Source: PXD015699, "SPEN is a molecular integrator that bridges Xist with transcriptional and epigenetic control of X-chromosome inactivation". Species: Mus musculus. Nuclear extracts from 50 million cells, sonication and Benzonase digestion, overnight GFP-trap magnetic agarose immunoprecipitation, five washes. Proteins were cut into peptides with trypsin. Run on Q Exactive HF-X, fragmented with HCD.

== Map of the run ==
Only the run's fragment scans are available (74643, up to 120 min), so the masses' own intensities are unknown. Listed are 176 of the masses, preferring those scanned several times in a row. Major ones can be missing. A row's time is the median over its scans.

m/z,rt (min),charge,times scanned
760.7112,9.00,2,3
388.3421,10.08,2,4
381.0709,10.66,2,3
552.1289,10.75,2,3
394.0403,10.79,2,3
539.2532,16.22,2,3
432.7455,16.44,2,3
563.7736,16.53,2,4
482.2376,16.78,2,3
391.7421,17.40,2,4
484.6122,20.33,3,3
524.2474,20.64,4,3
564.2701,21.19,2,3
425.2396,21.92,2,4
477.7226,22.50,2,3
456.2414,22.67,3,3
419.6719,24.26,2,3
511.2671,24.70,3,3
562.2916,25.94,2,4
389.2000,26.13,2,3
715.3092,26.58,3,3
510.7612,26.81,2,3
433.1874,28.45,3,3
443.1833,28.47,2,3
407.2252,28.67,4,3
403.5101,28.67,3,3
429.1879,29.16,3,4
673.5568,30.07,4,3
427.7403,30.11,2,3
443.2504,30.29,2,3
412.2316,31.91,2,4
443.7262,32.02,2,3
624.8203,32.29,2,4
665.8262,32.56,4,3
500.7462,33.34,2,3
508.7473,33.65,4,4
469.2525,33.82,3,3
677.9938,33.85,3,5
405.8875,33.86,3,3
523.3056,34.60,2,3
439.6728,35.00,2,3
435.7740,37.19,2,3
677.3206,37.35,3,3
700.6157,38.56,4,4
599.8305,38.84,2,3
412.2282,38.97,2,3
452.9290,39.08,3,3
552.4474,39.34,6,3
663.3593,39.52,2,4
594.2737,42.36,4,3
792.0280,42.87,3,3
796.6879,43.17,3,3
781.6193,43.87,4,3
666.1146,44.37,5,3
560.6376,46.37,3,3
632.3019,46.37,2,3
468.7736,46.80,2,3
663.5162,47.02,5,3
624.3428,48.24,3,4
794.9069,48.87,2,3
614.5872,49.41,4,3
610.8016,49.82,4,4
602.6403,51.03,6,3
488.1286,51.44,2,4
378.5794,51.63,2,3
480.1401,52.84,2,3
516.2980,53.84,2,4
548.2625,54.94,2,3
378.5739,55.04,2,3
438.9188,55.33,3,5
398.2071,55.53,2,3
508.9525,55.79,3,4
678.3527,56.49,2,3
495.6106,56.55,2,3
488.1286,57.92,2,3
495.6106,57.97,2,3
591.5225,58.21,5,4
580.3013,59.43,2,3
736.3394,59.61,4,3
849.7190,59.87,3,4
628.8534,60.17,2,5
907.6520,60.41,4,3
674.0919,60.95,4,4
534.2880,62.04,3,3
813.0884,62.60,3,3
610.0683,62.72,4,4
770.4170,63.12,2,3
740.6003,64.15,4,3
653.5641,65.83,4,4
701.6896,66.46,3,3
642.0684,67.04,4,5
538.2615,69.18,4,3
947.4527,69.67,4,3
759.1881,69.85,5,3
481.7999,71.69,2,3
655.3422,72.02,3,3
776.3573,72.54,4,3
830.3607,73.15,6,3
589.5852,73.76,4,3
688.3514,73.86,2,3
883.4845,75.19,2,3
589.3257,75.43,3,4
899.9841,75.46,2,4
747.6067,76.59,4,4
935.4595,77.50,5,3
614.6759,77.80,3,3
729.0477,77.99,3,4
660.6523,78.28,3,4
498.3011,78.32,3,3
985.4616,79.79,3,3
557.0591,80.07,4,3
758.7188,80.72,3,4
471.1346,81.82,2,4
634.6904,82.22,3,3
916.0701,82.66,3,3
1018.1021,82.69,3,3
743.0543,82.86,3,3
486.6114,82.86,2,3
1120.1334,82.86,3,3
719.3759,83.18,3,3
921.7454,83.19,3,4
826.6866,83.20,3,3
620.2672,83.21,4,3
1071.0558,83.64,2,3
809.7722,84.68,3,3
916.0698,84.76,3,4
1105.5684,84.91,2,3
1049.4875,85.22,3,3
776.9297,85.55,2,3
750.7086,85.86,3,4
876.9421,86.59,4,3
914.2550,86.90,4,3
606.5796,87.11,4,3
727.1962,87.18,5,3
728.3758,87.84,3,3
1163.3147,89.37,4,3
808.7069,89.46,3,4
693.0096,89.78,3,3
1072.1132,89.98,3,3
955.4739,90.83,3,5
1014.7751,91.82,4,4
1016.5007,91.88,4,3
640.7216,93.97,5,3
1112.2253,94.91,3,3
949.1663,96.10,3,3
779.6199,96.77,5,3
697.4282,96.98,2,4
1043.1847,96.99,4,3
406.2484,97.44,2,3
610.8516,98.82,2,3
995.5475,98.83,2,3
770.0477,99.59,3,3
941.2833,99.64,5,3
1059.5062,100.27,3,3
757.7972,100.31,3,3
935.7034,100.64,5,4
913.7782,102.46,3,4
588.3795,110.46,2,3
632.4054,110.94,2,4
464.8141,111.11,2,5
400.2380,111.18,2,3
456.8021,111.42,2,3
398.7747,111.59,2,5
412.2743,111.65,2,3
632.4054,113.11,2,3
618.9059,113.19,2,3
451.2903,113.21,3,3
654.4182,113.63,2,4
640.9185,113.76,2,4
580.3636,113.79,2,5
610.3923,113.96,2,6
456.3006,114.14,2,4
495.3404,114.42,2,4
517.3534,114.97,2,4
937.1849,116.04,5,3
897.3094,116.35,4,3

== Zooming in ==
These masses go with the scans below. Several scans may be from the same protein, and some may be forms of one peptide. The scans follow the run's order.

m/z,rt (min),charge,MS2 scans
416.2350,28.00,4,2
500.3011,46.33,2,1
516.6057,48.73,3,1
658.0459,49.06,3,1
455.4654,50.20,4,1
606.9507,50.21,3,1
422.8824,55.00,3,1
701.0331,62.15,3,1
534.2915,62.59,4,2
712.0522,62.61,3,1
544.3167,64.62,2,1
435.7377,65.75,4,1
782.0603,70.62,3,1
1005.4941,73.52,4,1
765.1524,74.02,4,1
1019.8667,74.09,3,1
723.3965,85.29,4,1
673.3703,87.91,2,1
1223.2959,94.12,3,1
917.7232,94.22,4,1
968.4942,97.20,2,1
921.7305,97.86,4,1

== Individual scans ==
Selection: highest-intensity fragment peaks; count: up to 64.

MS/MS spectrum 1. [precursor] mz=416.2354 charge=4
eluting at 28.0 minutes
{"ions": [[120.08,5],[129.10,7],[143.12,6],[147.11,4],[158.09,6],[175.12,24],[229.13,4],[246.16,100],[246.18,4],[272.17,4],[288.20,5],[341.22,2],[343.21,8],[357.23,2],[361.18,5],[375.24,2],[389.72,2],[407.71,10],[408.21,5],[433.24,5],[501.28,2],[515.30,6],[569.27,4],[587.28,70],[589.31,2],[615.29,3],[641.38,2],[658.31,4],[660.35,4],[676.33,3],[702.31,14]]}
Best match: SRVGIQHSLVNQPAR
P(correct): 0.99
Fragment annotation: y1-NH3 (158.09), y1 (175.12), y2-NH3 (229.13), y2 (246.16), b3 (343.21), b7(2+) (389.72), b8(2+) (433.24)

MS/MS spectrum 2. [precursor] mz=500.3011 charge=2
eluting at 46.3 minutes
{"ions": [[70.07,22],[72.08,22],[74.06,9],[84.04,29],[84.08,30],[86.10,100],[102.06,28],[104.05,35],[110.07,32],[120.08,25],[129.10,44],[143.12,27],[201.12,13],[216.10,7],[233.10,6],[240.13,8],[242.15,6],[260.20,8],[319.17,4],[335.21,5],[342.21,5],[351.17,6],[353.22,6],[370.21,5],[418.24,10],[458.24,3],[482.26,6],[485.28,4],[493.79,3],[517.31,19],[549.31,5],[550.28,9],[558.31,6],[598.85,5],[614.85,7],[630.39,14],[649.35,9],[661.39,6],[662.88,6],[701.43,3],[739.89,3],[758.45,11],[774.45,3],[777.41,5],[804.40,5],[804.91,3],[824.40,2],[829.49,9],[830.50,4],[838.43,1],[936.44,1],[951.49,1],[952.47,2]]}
Best match: GLAGAIVVSGR
P(correct): 0.99
Fragment annotation: imm V (72.08), imm L/I (86.10), a2 (143.12), b3 (242.15), y3 (319.17), y7-H2O(2+) (342.21), b5 (370.21), y4 (418.24), y5 (517.31), y6 (630.39), y7 (701.43), y8 (758.45), y9 (829.49)

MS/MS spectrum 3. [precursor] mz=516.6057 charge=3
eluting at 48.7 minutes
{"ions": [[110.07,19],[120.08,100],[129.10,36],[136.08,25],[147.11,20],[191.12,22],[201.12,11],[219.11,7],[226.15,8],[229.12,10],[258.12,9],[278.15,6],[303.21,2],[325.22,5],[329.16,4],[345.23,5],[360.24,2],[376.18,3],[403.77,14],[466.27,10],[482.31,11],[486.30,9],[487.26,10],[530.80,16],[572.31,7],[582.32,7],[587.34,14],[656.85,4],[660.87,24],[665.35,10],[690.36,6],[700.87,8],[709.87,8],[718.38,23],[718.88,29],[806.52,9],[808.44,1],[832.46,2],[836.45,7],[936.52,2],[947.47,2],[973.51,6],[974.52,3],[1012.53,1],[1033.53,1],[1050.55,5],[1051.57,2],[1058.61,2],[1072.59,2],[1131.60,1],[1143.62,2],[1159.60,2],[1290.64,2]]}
Best match: FAWAVHFEKEGVK
P(correct): 0.99
Fragment annotation: imm H (110.07), imm F (120.08), y1-H2O (129.10), y1 (147.11), a2 (191.12), b2 (219.11), internal-AW (258.12), y3 (303.21), internal-AWA (329.16), y8(2+) (487.26), y10(2+) (572.31), y11-NH3(2+) (656.85), y11(2+) (665.35), y12(2+) (700.87), y7 (836.45), y8 (973.51), y10 (1143.62)

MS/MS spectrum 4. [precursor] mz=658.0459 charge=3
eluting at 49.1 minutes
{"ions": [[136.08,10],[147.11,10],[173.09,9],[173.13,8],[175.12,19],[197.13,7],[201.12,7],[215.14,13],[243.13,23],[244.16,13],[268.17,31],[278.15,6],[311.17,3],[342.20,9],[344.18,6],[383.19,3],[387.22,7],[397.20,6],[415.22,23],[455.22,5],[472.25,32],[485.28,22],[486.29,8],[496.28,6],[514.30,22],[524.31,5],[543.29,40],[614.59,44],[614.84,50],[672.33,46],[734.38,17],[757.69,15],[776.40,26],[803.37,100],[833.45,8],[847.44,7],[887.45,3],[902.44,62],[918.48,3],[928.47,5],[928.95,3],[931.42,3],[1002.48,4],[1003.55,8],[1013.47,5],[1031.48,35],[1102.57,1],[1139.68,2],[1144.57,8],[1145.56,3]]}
Best match: KVKDGQLTVGLVGYPNVGK
P(correct): 0.90
Fragment annotation: imm Y (136.08), y1 (147.11), b9(2+) (485.28), y5 (514.30), y7 (734.38), y8 (833.45), y10 (1003.55), b11 (1139.68)
Probable second peptide in the scan: ATLEVMEAPAER (2+, m/z 658.83): b2 (173.09), y1 (175.12), b4 (415.22), y4 (472.25), y5 (543.29), y6 (672.33), y7 (803.37), y8 (902.44), y9 (1031.48)

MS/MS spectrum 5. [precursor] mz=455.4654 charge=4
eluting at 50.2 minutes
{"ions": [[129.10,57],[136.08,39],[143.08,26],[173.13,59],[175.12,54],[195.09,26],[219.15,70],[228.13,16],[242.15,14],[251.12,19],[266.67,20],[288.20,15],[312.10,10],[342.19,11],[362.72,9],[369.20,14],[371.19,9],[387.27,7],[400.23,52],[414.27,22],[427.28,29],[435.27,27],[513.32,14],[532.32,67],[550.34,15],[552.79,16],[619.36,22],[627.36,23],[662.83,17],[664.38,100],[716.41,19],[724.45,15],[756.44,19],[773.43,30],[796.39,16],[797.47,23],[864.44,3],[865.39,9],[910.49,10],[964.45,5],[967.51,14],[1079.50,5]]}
Best match: ESMFGYHGHGPSPFLR
P(correct): 0.99
Fragment annotation: imm Y (136.08), y1 (175.12), y4(2+) (266.67), y2 (288.20), y3 (435.27), y4 (532.32), y10(2+) (552.79), y5 (619.36), y12(2+) (662.83), y6 (716.41), y7 (773.43), y8 (910.49), y9 (967.51)

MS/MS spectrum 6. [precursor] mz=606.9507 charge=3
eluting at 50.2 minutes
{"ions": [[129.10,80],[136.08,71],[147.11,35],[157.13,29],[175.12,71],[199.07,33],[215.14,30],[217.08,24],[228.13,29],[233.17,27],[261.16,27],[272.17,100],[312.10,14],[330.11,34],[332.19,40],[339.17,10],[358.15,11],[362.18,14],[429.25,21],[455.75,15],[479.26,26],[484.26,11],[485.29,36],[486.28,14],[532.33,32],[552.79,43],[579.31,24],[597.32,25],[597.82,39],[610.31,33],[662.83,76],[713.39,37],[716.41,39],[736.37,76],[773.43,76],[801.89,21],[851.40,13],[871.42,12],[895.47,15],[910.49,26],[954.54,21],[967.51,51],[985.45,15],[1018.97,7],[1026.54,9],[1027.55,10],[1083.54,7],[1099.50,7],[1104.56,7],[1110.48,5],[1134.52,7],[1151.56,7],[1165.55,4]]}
The same neutral mass as scan 5, at another charge and at about the same time. The peaks in common include that scan's y1, y4, y6, y7, y8, y9, y10(2+) and y12(2+).
Best match: ESMFGYHGHGPSPFLR
P(correct): 0.99
Fragment annotation: imm Y (136.08), y1 (175.12), b2-H2O (199.07), b2 (217.08), internal-FL-CO (233.17), internal-FL (261.16), b3-H2O (330.11), internal-GPSP (339.17), internal-GYH (358.15), y8(2+) (455.75), y9(2+) (484.26), y4 (532.33), y10(2+) (552.79), y12(2+) (662.83), y6 (716.41), y13(2+) (736.37), y7 (773.43), y14(2+) (801.89), y8 (910.49), y9 (967.51), y10 (1104.56)

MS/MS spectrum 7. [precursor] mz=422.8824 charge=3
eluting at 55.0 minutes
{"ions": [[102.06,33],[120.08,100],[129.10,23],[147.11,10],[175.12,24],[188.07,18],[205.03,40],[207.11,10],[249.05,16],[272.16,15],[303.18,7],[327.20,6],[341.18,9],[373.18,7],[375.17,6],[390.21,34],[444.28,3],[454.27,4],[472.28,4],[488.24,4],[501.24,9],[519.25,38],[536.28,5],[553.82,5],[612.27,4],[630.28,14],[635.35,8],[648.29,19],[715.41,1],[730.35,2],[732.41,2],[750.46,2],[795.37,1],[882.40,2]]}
Best match: TGLLSFEESQR
P(correct): 0.99
Fragment annotation: imm E (102.06), imm F (120.08), y1 (175.12), b3 (272.16), y2 (303.18), y3-NH3 (373.18), y3 (390.21), a5 (444.28), b5-H2O (454.27), b5 (472.28), y4-H2O (501.24), y4 (519.25), y5-H2O (630.28), y5 (648.29), y6 (795.37), y7 (882.40)

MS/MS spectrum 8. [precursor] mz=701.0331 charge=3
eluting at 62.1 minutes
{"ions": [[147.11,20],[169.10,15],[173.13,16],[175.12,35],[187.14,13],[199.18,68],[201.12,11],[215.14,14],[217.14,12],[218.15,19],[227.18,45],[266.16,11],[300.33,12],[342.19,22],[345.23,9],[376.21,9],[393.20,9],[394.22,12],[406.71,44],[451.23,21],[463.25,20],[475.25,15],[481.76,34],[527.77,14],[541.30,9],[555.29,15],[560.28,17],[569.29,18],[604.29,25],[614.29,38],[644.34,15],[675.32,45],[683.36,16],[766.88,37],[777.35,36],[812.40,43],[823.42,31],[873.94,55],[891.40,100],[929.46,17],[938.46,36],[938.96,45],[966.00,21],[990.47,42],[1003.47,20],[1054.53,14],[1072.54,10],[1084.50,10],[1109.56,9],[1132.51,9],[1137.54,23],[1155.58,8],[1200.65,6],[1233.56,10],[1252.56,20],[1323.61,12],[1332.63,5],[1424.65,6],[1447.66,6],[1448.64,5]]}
Best match: IILWKDVTEAEQAEEQAK
P(correct): 0.99
Fragment annotation: y1 (147.11), a2 (199.18), y2-NH3 (201.12), y2 (218.15), b2 (227.18), y4 (475.25), b9-NH3(2+) (541.30), y5 (604.29), y6 (675.32), y16-NH3(2+) (929.46), y9 (1003.47), y10 (1132.51), y11 (1233.56), y12 (1332.63), y13 (1447.66)
Probable second peptide in the scan: HKQPALTADFVNYYFER (3+, m/z 700.35): y1 (175.12), b2 (266.16), b3 (394.22), y3 (451.23), y4 (614.29), y6 (891.40), y7 (990.47), y8 (1137.54), y9 (1252.56), y10 (1323.61), y11 (1424.65)

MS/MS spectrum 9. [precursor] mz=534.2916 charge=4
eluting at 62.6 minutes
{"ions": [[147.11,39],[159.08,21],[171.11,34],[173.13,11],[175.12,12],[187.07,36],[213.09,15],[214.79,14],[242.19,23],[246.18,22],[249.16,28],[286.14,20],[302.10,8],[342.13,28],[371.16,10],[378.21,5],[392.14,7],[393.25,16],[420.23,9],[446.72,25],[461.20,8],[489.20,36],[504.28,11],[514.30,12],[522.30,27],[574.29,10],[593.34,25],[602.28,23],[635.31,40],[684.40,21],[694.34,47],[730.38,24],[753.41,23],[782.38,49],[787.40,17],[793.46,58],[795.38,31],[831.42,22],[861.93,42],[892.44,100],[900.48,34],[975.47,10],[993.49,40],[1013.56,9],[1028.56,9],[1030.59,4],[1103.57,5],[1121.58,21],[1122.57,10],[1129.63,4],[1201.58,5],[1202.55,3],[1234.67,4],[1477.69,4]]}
Best match: LGLKPDEFIKTPTGDEFVK
P(correct): 0.99
Fragment annotation: y1 (147.11), internal-TG (159.08), b2 (171.11), internal-PD (213.09), internal-LK (242.19), y2 (246.18), internal-GDE (302.10), internal-PDE (342.13), internal-PTGD (371.16), internal-DEF (392.14), y3 (393.25), y8(2+) (446.72), internal-PDEF (489.20), y4-H2O (504.28), y4 (522.30), internal-PDEFI (602.28), y6 (694.34), internal-PDEFIK (730.38), b7 (753.41), y7 (795.38), y15(2+) (861.93), y8 (892.44), b8 (900.48), y9-H2O (975.47), y9 (993.49), b9 (1013.56), y10-H2O (1103.57), y10 (1121.58), y11 (1234.67)

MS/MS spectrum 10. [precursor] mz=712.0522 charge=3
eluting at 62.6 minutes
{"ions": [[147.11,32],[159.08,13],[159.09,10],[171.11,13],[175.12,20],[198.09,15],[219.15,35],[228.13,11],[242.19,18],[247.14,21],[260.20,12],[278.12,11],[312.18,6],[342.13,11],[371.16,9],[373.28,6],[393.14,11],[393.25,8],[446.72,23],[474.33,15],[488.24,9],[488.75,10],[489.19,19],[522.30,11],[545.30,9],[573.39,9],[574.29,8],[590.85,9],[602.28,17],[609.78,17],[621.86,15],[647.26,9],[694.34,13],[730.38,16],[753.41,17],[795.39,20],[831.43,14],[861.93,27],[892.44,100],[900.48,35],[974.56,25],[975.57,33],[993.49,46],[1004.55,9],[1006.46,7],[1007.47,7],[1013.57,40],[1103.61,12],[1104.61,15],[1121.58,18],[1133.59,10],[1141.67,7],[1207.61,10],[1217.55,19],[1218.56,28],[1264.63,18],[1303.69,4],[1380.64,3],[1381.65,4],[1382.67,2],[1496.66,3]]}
Same neutral mass as scan 9, at another charge and at about the same time. Recurring here: that scan's y4, y6, y7, y8, y8(2+), y9, y10 and y15(2+).
Best match: LGLKPDEFIKTPTGDEFVK
P(correct): 0.99
Fragment annotation: y1 (147.11), internal-TG (159.08), b2 (171.11), internal-FV-CO (219.15), internal-LK (242.19), internal-FV (247.14), internal-PDE (342.13), internal-PTGD (371.16), y3 (393.25), y8(2+) (446.72), y9-H2O(2+) (488.24), internal-PDEF (489.19), y4 (522.30), internal-PDEFI (602.28), b11(2+) (621.86), y6 (694.34), b7 (753.41), y7 (795.39), y15(2+) (861.93), y8 (892.44), b8 (900.48), y9 (993.49), b9 (1013.57), y10 (1121.58)

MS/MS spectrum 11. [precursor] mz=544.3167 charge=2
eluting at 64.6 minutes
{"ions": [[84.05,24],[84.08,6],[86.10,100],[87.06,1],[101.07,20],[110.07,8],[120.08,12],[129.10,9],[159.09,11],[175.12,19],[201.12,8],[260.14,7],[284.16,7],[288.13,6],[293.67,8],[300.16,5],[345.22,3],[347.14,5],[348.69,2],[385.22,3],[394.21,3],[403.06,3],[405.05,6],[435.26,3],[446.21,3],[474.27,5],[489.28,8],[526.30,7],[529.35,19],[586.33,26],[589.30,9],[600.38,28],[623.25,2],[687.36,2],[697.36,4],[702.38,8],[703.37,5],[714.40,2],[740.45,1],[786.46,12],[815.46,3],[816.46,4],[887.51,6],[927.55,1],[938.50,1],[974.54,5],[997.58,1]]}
Best match: LSTWAGALLR
P(correct): 0.99
Fragment annotation: imm L/I (86.10), imm W (159.09), y1 (175.12), b2 (201.12), internal-TW-CO (260.14), b3-H2O (284.16), internal-TW (288.13), y7-NH3(2+) (385.22), y8-H2O(2+) (435.26), internal-STWA (446.21), y5 (529.35), y6 (600.38), y7 (786.46), y8 (887.51), y9 (974.54)

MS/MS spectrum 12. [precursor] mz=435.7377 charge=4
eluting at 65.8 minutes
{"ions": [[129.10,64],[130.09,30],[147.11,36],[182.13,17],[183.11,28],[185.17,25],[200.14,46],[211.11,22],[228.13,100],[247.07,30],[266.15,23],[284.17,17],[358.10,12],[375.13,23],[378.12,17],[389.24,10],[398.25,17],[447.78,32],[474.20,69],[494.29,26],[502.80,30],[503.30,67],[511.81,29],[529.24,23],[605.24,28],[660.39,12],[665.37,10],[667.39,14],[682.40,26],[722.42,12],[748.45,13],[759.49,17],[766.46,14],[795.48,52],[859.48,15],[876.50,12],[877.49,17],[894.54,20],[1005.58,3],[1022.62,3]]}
Best match: VQMDMLQVLLREHK
P(correct): 0.99
Fragment annotation: y1-H2O (129.10), y1-NH3 (130.09), y1 (147.11), a2 (200.14), b2-NH3 (211.11), b2 (228.13), internal-MD (247.07), y2 (284.17), internal-QMD (375.13), internal-MDM (378.12), y6-H2O(2+) (389.24), y6(2+) (398.25), y7(2+) (447.78), b4 (474.20), y8-H2O(2+) (502.80), y8-NH3(2+) (503.30), y8(2+) (511.81), b5 (605.24), y5-NH3 (665.37), y5 (682.40), y6 (795.48), y8-NH3 (1005.58)

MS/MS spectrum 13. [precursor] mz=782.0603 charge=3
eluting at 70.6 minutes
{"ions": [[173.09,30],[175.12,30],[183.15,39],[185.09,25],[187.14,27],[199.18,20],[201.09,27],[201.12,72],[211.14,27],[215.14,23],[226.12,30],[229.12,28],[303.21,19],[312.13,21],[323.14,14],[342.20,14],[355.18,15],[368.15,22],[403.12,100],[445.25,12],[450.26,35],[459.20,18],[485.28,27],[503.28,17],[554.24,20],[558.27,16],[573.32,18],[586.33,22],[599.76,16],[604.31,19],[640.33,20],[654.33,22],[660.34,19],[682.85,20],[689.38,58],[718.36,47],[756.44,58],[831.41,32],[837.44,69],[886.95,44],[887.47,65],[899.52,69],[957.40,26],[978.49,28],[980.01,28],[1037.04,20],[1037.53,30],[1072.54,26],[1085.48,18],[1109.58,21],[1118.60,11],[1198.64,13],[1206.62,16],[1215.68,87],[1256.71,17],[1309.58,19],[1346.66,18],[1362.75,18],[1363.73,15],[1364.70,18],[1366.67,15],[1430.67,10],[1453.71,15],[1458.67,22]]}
Best match: EAANWVSSHFPSPIRLEFEK
P(correct): 0.90
Fragment annotation: a2 (173.09), b2 (201.09), internal-SSH (312.13), b4-H2O (368.15), internal-SSHF (459.20), b5-H2O (554.24), internal-PIRLEF (756.44), b15-H2O(2+) (831.41), y14(2+) (837.44), y16(2+) (980.01), y17(2+) (1037.04), y17(2+)+i (1037.53), y18(2+) (1072.54), y10-NH3 (1198.64), y10 (1215.68), y11 (1362.75)

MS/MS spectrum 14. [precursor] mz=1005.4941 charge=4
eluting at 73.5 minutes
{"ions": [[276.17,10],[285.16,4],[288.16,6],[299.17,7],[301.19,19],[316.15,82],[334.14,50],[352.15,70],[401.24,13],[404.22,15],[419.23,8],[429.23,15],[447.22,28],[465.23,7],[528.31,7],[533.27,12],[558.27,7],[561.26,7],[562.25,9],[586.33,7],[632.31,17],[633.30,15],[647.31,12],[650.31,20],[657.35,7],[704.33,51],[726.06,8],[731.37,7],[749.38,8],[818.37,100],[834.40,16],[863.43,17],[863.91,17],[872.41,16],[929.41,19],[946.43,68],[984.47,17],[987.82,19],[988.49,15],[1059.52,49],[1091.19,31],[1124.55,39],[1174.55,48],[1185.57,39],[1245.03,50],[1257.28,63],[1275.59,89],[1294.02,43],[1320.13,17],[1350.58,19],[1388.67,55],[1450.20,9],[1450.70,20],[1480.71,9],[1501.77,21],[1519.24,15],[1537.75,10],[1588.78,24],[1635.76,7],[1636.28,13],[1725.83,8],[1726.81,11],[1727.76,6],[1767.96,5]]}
Best match: SYTLNAVSFHFLGEQKEDVQHSIITDLQNGNEQTR
P(correct): 0.99
Fragment annotation: y2 (276.17), internal-LNA (299.17), b3-H2O (334.14), b3 (352.15), y3 (404.22), b4-H2O (447.22), b4 (465.23), y4 (533.27), b5-H2O (561.26), b5-NH3 (562.25), b6-H2O (632.31), b6-NH3 (633.30), y5 (647.31), b6 (650.31), y6 (704.33), b7-H2O (731.37), b7 (749.38), y7 (818.37), y15(2+) (863.43), y8-NH3 (929.41), y8 (946.43), y9 (1059.52), y10 (1174.55), y31(3+) (1185.57), y11 (1275.59), y23(2+) (1320.13), y12 (1388.67), y25(2+) (1450.20), y25(2+)+i (1450.70), b26(2+) (1480.71), y13 (1501.77), y14 (1588.78), y15 (1725.83)

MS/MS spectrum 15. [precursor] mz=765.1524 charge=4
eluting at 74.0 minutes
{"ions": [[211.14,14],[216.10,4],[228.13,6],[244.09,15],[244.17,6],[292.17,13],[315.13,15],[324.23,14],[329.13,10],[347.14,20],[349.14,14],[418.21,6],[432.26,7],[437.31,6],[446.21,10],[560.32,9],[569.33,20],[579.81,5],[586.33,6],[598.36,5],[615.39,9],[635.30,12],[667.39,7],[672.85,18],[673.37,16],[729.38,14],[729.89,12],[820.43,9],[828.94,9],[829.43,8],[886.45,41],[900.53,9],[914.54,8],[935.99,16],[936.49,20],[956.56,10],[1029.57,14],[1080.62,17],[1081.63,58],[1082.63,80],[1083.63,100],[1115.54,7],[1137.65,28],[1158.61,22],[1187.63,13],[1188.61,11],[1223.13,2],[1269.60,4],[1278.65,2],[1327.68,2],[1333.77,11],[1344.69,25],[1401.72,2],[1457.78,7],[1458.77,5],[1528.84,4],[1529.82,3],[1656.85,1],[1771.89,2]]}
Best match: YKPIILTDDQVDQALWEEQVLQKER
P(correct): 0.99
Fragment annotation: b2 (292.17), internal-DQA (315.13), internal-PII (324.23), y3 (432.26), internal-PIIL (437.31), y4 (560.32), y9(2+) (579.81), b5-NH3 (598.36), b5 (615.39), y10(2+) (672.85), y11(2+) (729.38), y13-NH3(2+) (820.43), y13(2+) (828.94), y14(2+) (886.45), y7 (900.53), y15(2+) (935.99), y15(2+)+i (936.49), y8 (1029.57), y9 (1158.61), b10 (1187.63), y21(2+) (1278.65), y10-NH3 (1327.68), y10 (1344.69), b12 (1401.72), y11 (1457.78), y12 (1528.84), y13 (1656.85), y14 (1771.89)

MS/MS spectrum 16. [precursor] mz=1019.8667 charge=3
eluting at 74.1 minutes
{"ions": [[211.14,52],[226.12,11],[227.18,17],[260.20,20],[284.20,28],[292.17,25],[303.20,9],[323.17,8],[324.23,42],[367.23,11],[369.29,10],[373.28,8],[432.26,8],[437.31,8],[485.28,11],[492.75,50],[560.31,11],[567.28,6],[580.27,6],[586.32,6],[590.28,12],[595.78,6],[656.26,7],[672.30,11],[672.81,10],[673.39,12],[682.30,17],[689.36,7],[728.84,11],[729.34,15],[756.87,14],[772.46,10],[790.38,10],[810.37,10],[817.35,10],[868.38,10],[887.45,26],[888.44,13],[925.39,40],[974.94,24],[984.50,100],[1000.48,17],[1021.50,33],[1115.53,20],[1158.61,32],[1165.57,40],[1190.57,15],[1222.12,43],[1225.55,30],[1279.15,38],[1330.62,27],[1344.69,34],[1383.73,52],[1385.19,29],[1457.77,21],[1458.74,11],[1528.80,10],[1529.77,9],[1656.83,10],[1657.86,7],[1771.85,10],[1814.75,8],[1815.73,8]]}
The same neutral mass as scan 15, in a different charge state and at about the same time. The peaks in common include scan 15's b2, y3, y4, y9, y10 and y11.
Best match: YKPIILTDDQVDQALWEEQVLQKER
P(correct): 0.90
Fragment annotation: b2 (292.17), internal-PII (324.23), y3 (432.26), internal-PIIL (437.31), b4-NH3 (485.28), y4 (560.31), y5 (673.39), b13-NH3(2+) (756.87), y6 (772.46), y9 (1158.61), y19(2+) (1165.57), y20(2+) (1222.12), y10 (1344.69), y23(2+) (1383.73), y11 (1457.77), y12 (1528.80), b13 (1529.77)

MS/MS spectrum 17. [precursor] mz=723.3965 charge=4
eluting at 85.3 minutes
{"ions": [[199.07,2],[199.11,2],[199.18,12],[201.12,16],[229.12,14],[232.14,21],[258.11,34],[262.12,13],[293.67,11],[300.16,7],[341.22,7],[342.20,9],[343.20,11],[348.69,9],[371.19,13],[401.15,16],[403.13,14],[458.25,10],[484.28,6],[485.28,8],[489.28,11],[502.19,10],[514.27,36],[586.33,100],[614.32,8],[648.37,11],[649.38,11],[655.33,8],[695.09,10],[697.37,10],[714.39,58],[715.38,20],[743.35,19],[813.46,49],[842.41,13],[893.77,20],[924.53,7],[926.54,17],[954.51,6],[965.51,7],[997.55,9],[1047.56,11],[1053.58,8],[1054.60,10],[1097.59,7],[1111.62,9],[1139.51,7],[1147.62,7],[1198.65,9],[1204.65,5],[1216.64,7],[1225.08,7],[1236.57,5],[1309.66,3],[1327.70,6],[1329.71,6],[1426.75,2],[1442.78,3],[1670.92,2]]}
Best match: AADLLLTVTADHNLLLYEAHSLQLQK
P(correct): 0.90
Fragment annotation: b3 (258.11), a4 (343.20), b4 (371.19), b5 (484.28), y8 (924.53), y18(2+) (1047.56), y9 (1053.58), y20(2+) (1147.62), y10 (1216.64), y11 (1329.71), y12 (1442.78)

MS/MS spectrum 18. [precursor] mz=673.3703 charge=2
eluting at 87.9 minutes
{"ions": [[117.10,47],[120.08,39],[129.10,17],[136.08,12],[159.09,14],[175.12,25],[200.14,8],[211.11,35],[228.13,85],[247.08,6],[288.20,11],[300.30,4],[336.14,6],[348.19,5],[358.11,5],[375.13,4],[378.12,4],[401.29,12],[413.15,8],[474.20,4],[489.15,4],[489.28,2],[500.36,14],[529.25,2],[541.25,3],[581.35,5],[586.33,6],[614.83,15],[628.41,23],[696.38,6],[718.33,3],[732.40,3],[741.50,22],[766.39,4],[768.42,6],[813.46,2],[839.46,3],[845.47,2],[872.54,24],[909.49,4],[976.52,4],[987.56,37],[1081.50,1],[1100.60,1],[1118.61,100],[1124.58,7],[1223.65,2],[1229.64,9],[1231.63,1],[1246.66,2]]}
Relative to scan 12, the neutral mass is about 394.20 Da lighter. Shared peaks include that scan's b2 and b4. Moved by the same mass: scan 12's y5 to 288.20 (y2 here), y6 to 401.29 (y3 here).
Best match: VQMDMLQVLLR
P(correct): 0.99
Fragment annotation: y1 (175.12), a2 (200.14), b2-NH3 (211.11), b2 (228.13), internal-MD (247.08), y2 (288.20), internal-QMD (375.13), internal-MDM (378.12), y3 (401.29), b4 (474.20), y4 (500.36), y10-H2O(2+) (614.83), y5 (628.41), b6 (718.33), y6 (741.50), y7 (872.54), y8 (987.56), y9-H2O (1100.60), y9 (1118.61), y10-NH3 (1229.64), y10 (1246.66)
Probable second peptide in the scan: MGFLSFLVSQNVDGLHVR (3+, m/z 673.69): b3 (336.14), y5 (581.35), y6 (696.38), y8 (909.49), y10 (1124.58), y11 (1223.65)

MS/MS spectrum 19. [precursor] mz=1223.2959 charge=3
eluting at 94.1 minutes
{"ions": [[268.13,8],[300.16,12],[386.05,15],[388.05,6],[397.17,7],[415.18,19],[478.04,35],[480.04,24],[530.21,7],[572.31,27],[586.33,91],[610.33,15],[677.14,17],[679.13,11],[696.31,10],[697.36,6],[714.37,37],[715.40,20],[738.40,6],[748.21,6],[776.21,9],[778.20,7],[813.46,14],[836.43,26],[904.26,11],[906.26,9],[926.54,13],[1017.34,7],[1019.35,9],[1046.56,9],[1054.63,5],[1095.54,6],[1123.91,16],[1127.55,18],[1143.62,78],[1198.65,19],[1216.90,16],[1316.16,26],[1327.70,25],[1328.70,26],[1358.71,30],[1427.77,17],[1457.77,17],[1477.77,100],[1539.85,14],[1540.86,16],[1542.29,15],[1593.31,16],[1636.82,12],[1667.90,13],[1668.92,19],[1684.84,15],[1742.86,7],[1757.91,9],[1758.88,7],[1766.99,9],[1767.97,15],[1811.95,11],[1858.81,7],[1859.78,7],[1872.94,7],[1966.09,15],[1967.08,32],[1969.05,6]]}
Best match: ALDPSTEPLIFQQLEIDHYVGSAPPLPEGPPPSR
P(correct): 0.90
Fragment annotation: b3 (300.16), internal-PSTE (415.18), y11(2+) (572.31), y6 (610.33), b7-H2O (696.31), y8 (836.43), y10 (1046.56), y11 (1143.62), y24(2+) (1316.16), y14 (1358.71), y15 (1457.77), y27(2+) (1477.77), y28(2+) (1542.29), y17 (1757.91), y18 (1872.94)

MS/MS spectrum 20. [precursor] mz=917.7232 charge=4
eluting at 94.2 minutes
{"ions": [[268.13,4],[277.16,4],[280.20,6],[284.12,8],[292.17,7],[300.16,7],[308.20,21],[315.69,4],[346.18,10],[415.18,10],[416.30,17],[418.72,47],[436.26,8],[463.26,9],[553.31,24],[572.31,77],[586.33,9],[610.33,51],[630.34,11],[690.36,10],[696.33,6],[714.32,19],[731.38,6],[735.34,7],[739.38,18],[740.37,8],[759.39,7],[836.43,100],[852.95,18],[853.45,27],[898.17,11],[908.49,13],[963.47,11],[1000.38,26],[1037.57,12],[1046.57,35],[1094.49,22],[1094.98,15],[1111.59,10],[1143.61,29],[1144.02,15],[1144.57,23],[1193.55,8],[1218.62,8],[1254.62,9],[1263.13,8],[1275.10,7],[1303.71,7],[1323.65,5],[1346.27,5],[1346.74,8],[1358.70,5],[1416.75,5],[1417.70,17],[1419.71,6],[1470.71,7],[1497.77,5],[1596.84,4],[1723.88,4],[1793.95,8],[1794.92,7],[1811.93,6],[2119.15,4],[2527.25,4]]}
Same neutral mass as scan 19, at another charge and at about the same time. The peaks in common include scan 19's b3, y6, y8, y10, y11, y11(2+) and y14.
Best match: ALDPSTEPLIFQQLEIDHYVGSAPPLPEGPPPSR
P(correct): 0.90
Fragment annotation: y5(2+) (277.16), internal-PEG (284.12), internal-PPP (292.17), b3 (300.16), internal-PPL (308.20), internal-PSTE (415.18), y8(2+) (418.72), y5 (553.31), y11(2+) (572.31), y6 (610.33), b7-H2O (696.33), b7 (714.32), y7 (739.38), y8 (836.43), b10 (1037.57), y10 (1046.57), y11 (1143.61), b22-H2O(2+) (1218.62), b23-NH3(2+) (1254.62), b23(2+) (1263.13), y14 (1358.70), b26(2+) (1416.75)
Probable second peptide in the scan: VTYVVLDEADRMFDMGFEPQVMR (3+, m/z 916.77): b4 (463.26), y5 (630.34), y6 (759.39), y8 (963.47)

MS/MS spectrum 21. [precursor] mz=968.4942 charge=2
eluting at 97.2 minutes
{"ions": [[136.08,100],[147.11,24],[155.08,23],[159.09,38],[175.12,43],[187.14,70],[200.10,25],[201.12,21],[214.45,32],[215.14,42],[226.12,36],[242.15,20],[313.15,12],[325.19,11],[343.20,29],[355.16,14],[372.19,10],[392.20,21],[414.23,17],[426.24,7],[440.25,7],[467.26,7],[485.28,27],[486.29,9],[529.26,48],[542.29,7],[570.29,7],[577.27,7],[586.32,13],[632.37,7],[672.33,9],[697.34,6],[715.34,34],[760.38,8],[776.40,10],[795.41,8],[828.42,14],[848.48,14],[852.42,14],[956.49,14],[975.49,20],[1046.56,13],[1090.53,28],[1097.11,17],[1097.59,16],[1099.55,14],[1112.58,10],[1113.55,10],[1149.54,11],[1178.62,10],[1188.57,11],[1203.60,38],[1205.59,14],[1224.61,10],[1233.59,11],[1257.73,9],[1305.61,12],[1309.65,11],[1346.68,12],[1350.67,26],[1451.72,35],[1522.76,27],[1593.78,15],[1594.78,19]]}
Best match: TLQAATFLDFLWHNMK
P(correct): 0.99
Fragment annotation: y1 (147.11), imm W (159.09), a2 (187.14), internal-QA (200.10), b2 (215.14), internal-LQ (242.15), b3-H2O (325.19), b3 (343.20), internal-QAAT (372.19), y3 (392.20), b4 (414.23), b5-H2O (467.26), b5 (485.28), y4 (529.26), b6 (586.32), y5 (715.34), y6 (828.42), y14-H2O(2+) (852.42), y7 (975.49), y8 (1090.53), y9 (1203.60), y10 (1350.67), y11 (1451.72), y12 (1522.76), y13 (1593.78), y13+i (1594.78)

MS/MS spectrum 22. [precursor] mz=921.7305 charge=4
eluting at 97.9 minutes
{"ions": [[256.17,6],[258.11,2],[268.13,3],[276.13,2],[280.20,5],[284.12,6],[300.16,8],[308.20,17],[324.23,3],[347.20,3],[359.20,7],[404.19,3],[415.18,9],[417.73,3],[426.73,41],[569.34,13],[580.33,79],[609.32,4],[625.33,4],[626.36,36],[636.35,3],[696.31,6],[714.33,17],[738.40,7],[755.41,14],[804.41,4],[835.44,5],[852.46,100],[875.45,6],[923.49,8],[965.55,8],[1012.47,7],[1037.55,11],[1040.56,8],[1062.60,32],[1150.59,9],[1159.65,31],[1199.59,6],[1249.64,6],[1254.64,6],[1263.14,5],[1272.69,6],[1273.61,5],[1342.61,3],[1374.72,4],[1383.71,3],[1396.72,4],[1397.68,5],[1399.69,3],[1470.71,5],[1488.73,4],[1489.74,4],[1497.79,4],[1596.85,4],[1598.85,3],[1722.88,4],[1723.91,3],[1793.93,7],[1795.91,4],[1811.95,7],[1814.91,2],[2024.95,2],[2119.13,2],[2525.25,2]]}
Best match: ALDPSTEPLIFQQLEIDHYVGSAPPLPEGPLPSR
P(correct): 0.90
Fragment annotation: internal-FQ (276.13), internal-PEG (284.12), b3 (300.16), internal-PPL (308.20), internal-PLI (324.23), y3 (359.20), internal-FQQ (404.19), internal-PSTE (415.18), y8-H2O(2+) (417.73), y8(2+) (426.73), y5 (569.34), y11(2+) (580.33), y6 (626.36), b7-H2O (696.31), b7 (714.33), y7 (755.41), y8-NH3 (835.44), y8 (852.46), y9 (965.55), b10 (1037.55), y10 (1062.60), y11 (1159.65), b23(2+) (1263.14), b23 (2525.25)

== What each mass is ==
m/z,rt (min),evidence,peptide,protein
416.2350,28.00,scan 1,SRVGIQHSLVNQPAR,Poldip3
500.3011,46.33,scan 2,GLAGAIVVSGR,Phldb1
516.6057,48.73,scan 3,FAWAVHFEKEGVK,Lsg1
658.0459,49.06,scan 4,KVKDGQLTVGLVGYPNVGK,Lsg1
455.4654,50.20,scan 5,ESMFGYHGHGPSPFLR,Pold1
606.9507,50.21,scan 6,ESMFGYHGHGPSPFLR,Pold1
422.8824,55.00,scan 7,TGLLSFEESQR,Lsg1
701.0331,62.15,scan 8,IILWKDVTEAEQAEEQAK,Tbl3
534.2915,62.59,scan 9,LGLKPDEFIKTPTGDEFVK,Pold1
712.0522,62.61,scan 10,LGLKPDEFIKTPTGDEFVK,Pold1
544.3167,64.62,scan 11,LSTWAGALLR,Timm29
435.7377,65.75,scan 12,VQMDMLQVLLREHK,Pold1
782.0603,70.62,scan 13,EAANWVSSHFPSPIRLEFEK,Pold1
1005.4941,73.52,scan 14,SYTLNAVSFHFLGEQKEDVQHSIITDLQNGNEQTR,Pold1
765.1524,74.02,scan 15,YKPIILTDDQVDQALWEEQVLQKER,Timm29
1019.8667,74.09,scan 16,YKPIILTDDQVDQALWEEQVLQKER,Timm29
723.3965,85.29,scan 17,AADLLLTVTADHNLLLYEAHSLQLQK,Tbl3
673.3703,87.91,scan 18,VQMDMLQVLLR,Pold1
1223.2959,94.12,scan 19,ALDPSTEPLIFQQLEIDHYVGSAPPLPEGPPPSR,a variant or close relative of Pold1
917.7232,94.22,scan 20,ALDPSTEPLIFQQLEIDHYVGSAPPLPEGPPPSR,a variant or close relative of Pold1
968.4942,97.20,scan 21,TLQAATFLDFLWHNMK,Tbl3
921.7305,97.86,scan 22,ALDPSTEPLIFQQLEIDHYVGSAPPLPEGPLPSR,Pold1

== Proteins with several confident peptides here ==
- Scans 3, 4 and 7: 3 peptides of Large subunit GTPase 1 homolog (Lsg1, Q3UM18). These scans cover residues 89-99, 223-235 and 367-385 of its 644 residues.
- Scans 5, 6, 9, 10, 12, 13, 14, 18, 19, 20 and 22: 8 peptides of DNA polymerase delta catalytic subunit (Pold1, P52431) or of its close relatives.
- Scans 8, 17 and 21: 3 peptides of Transducin beta-like protein 3 (Tbl3, Q8C4J7). These scans cover residues 303-328, 629-646 and 774-789 of its 801 residues.
- Scans 11, 15 and 16: 2 peptides of Mitochondrial import inner membrane translocase subunit Tim29 (Timm29, Q8BGX2). These scans cover residues 37-46 and 223-247 of its 266 residues.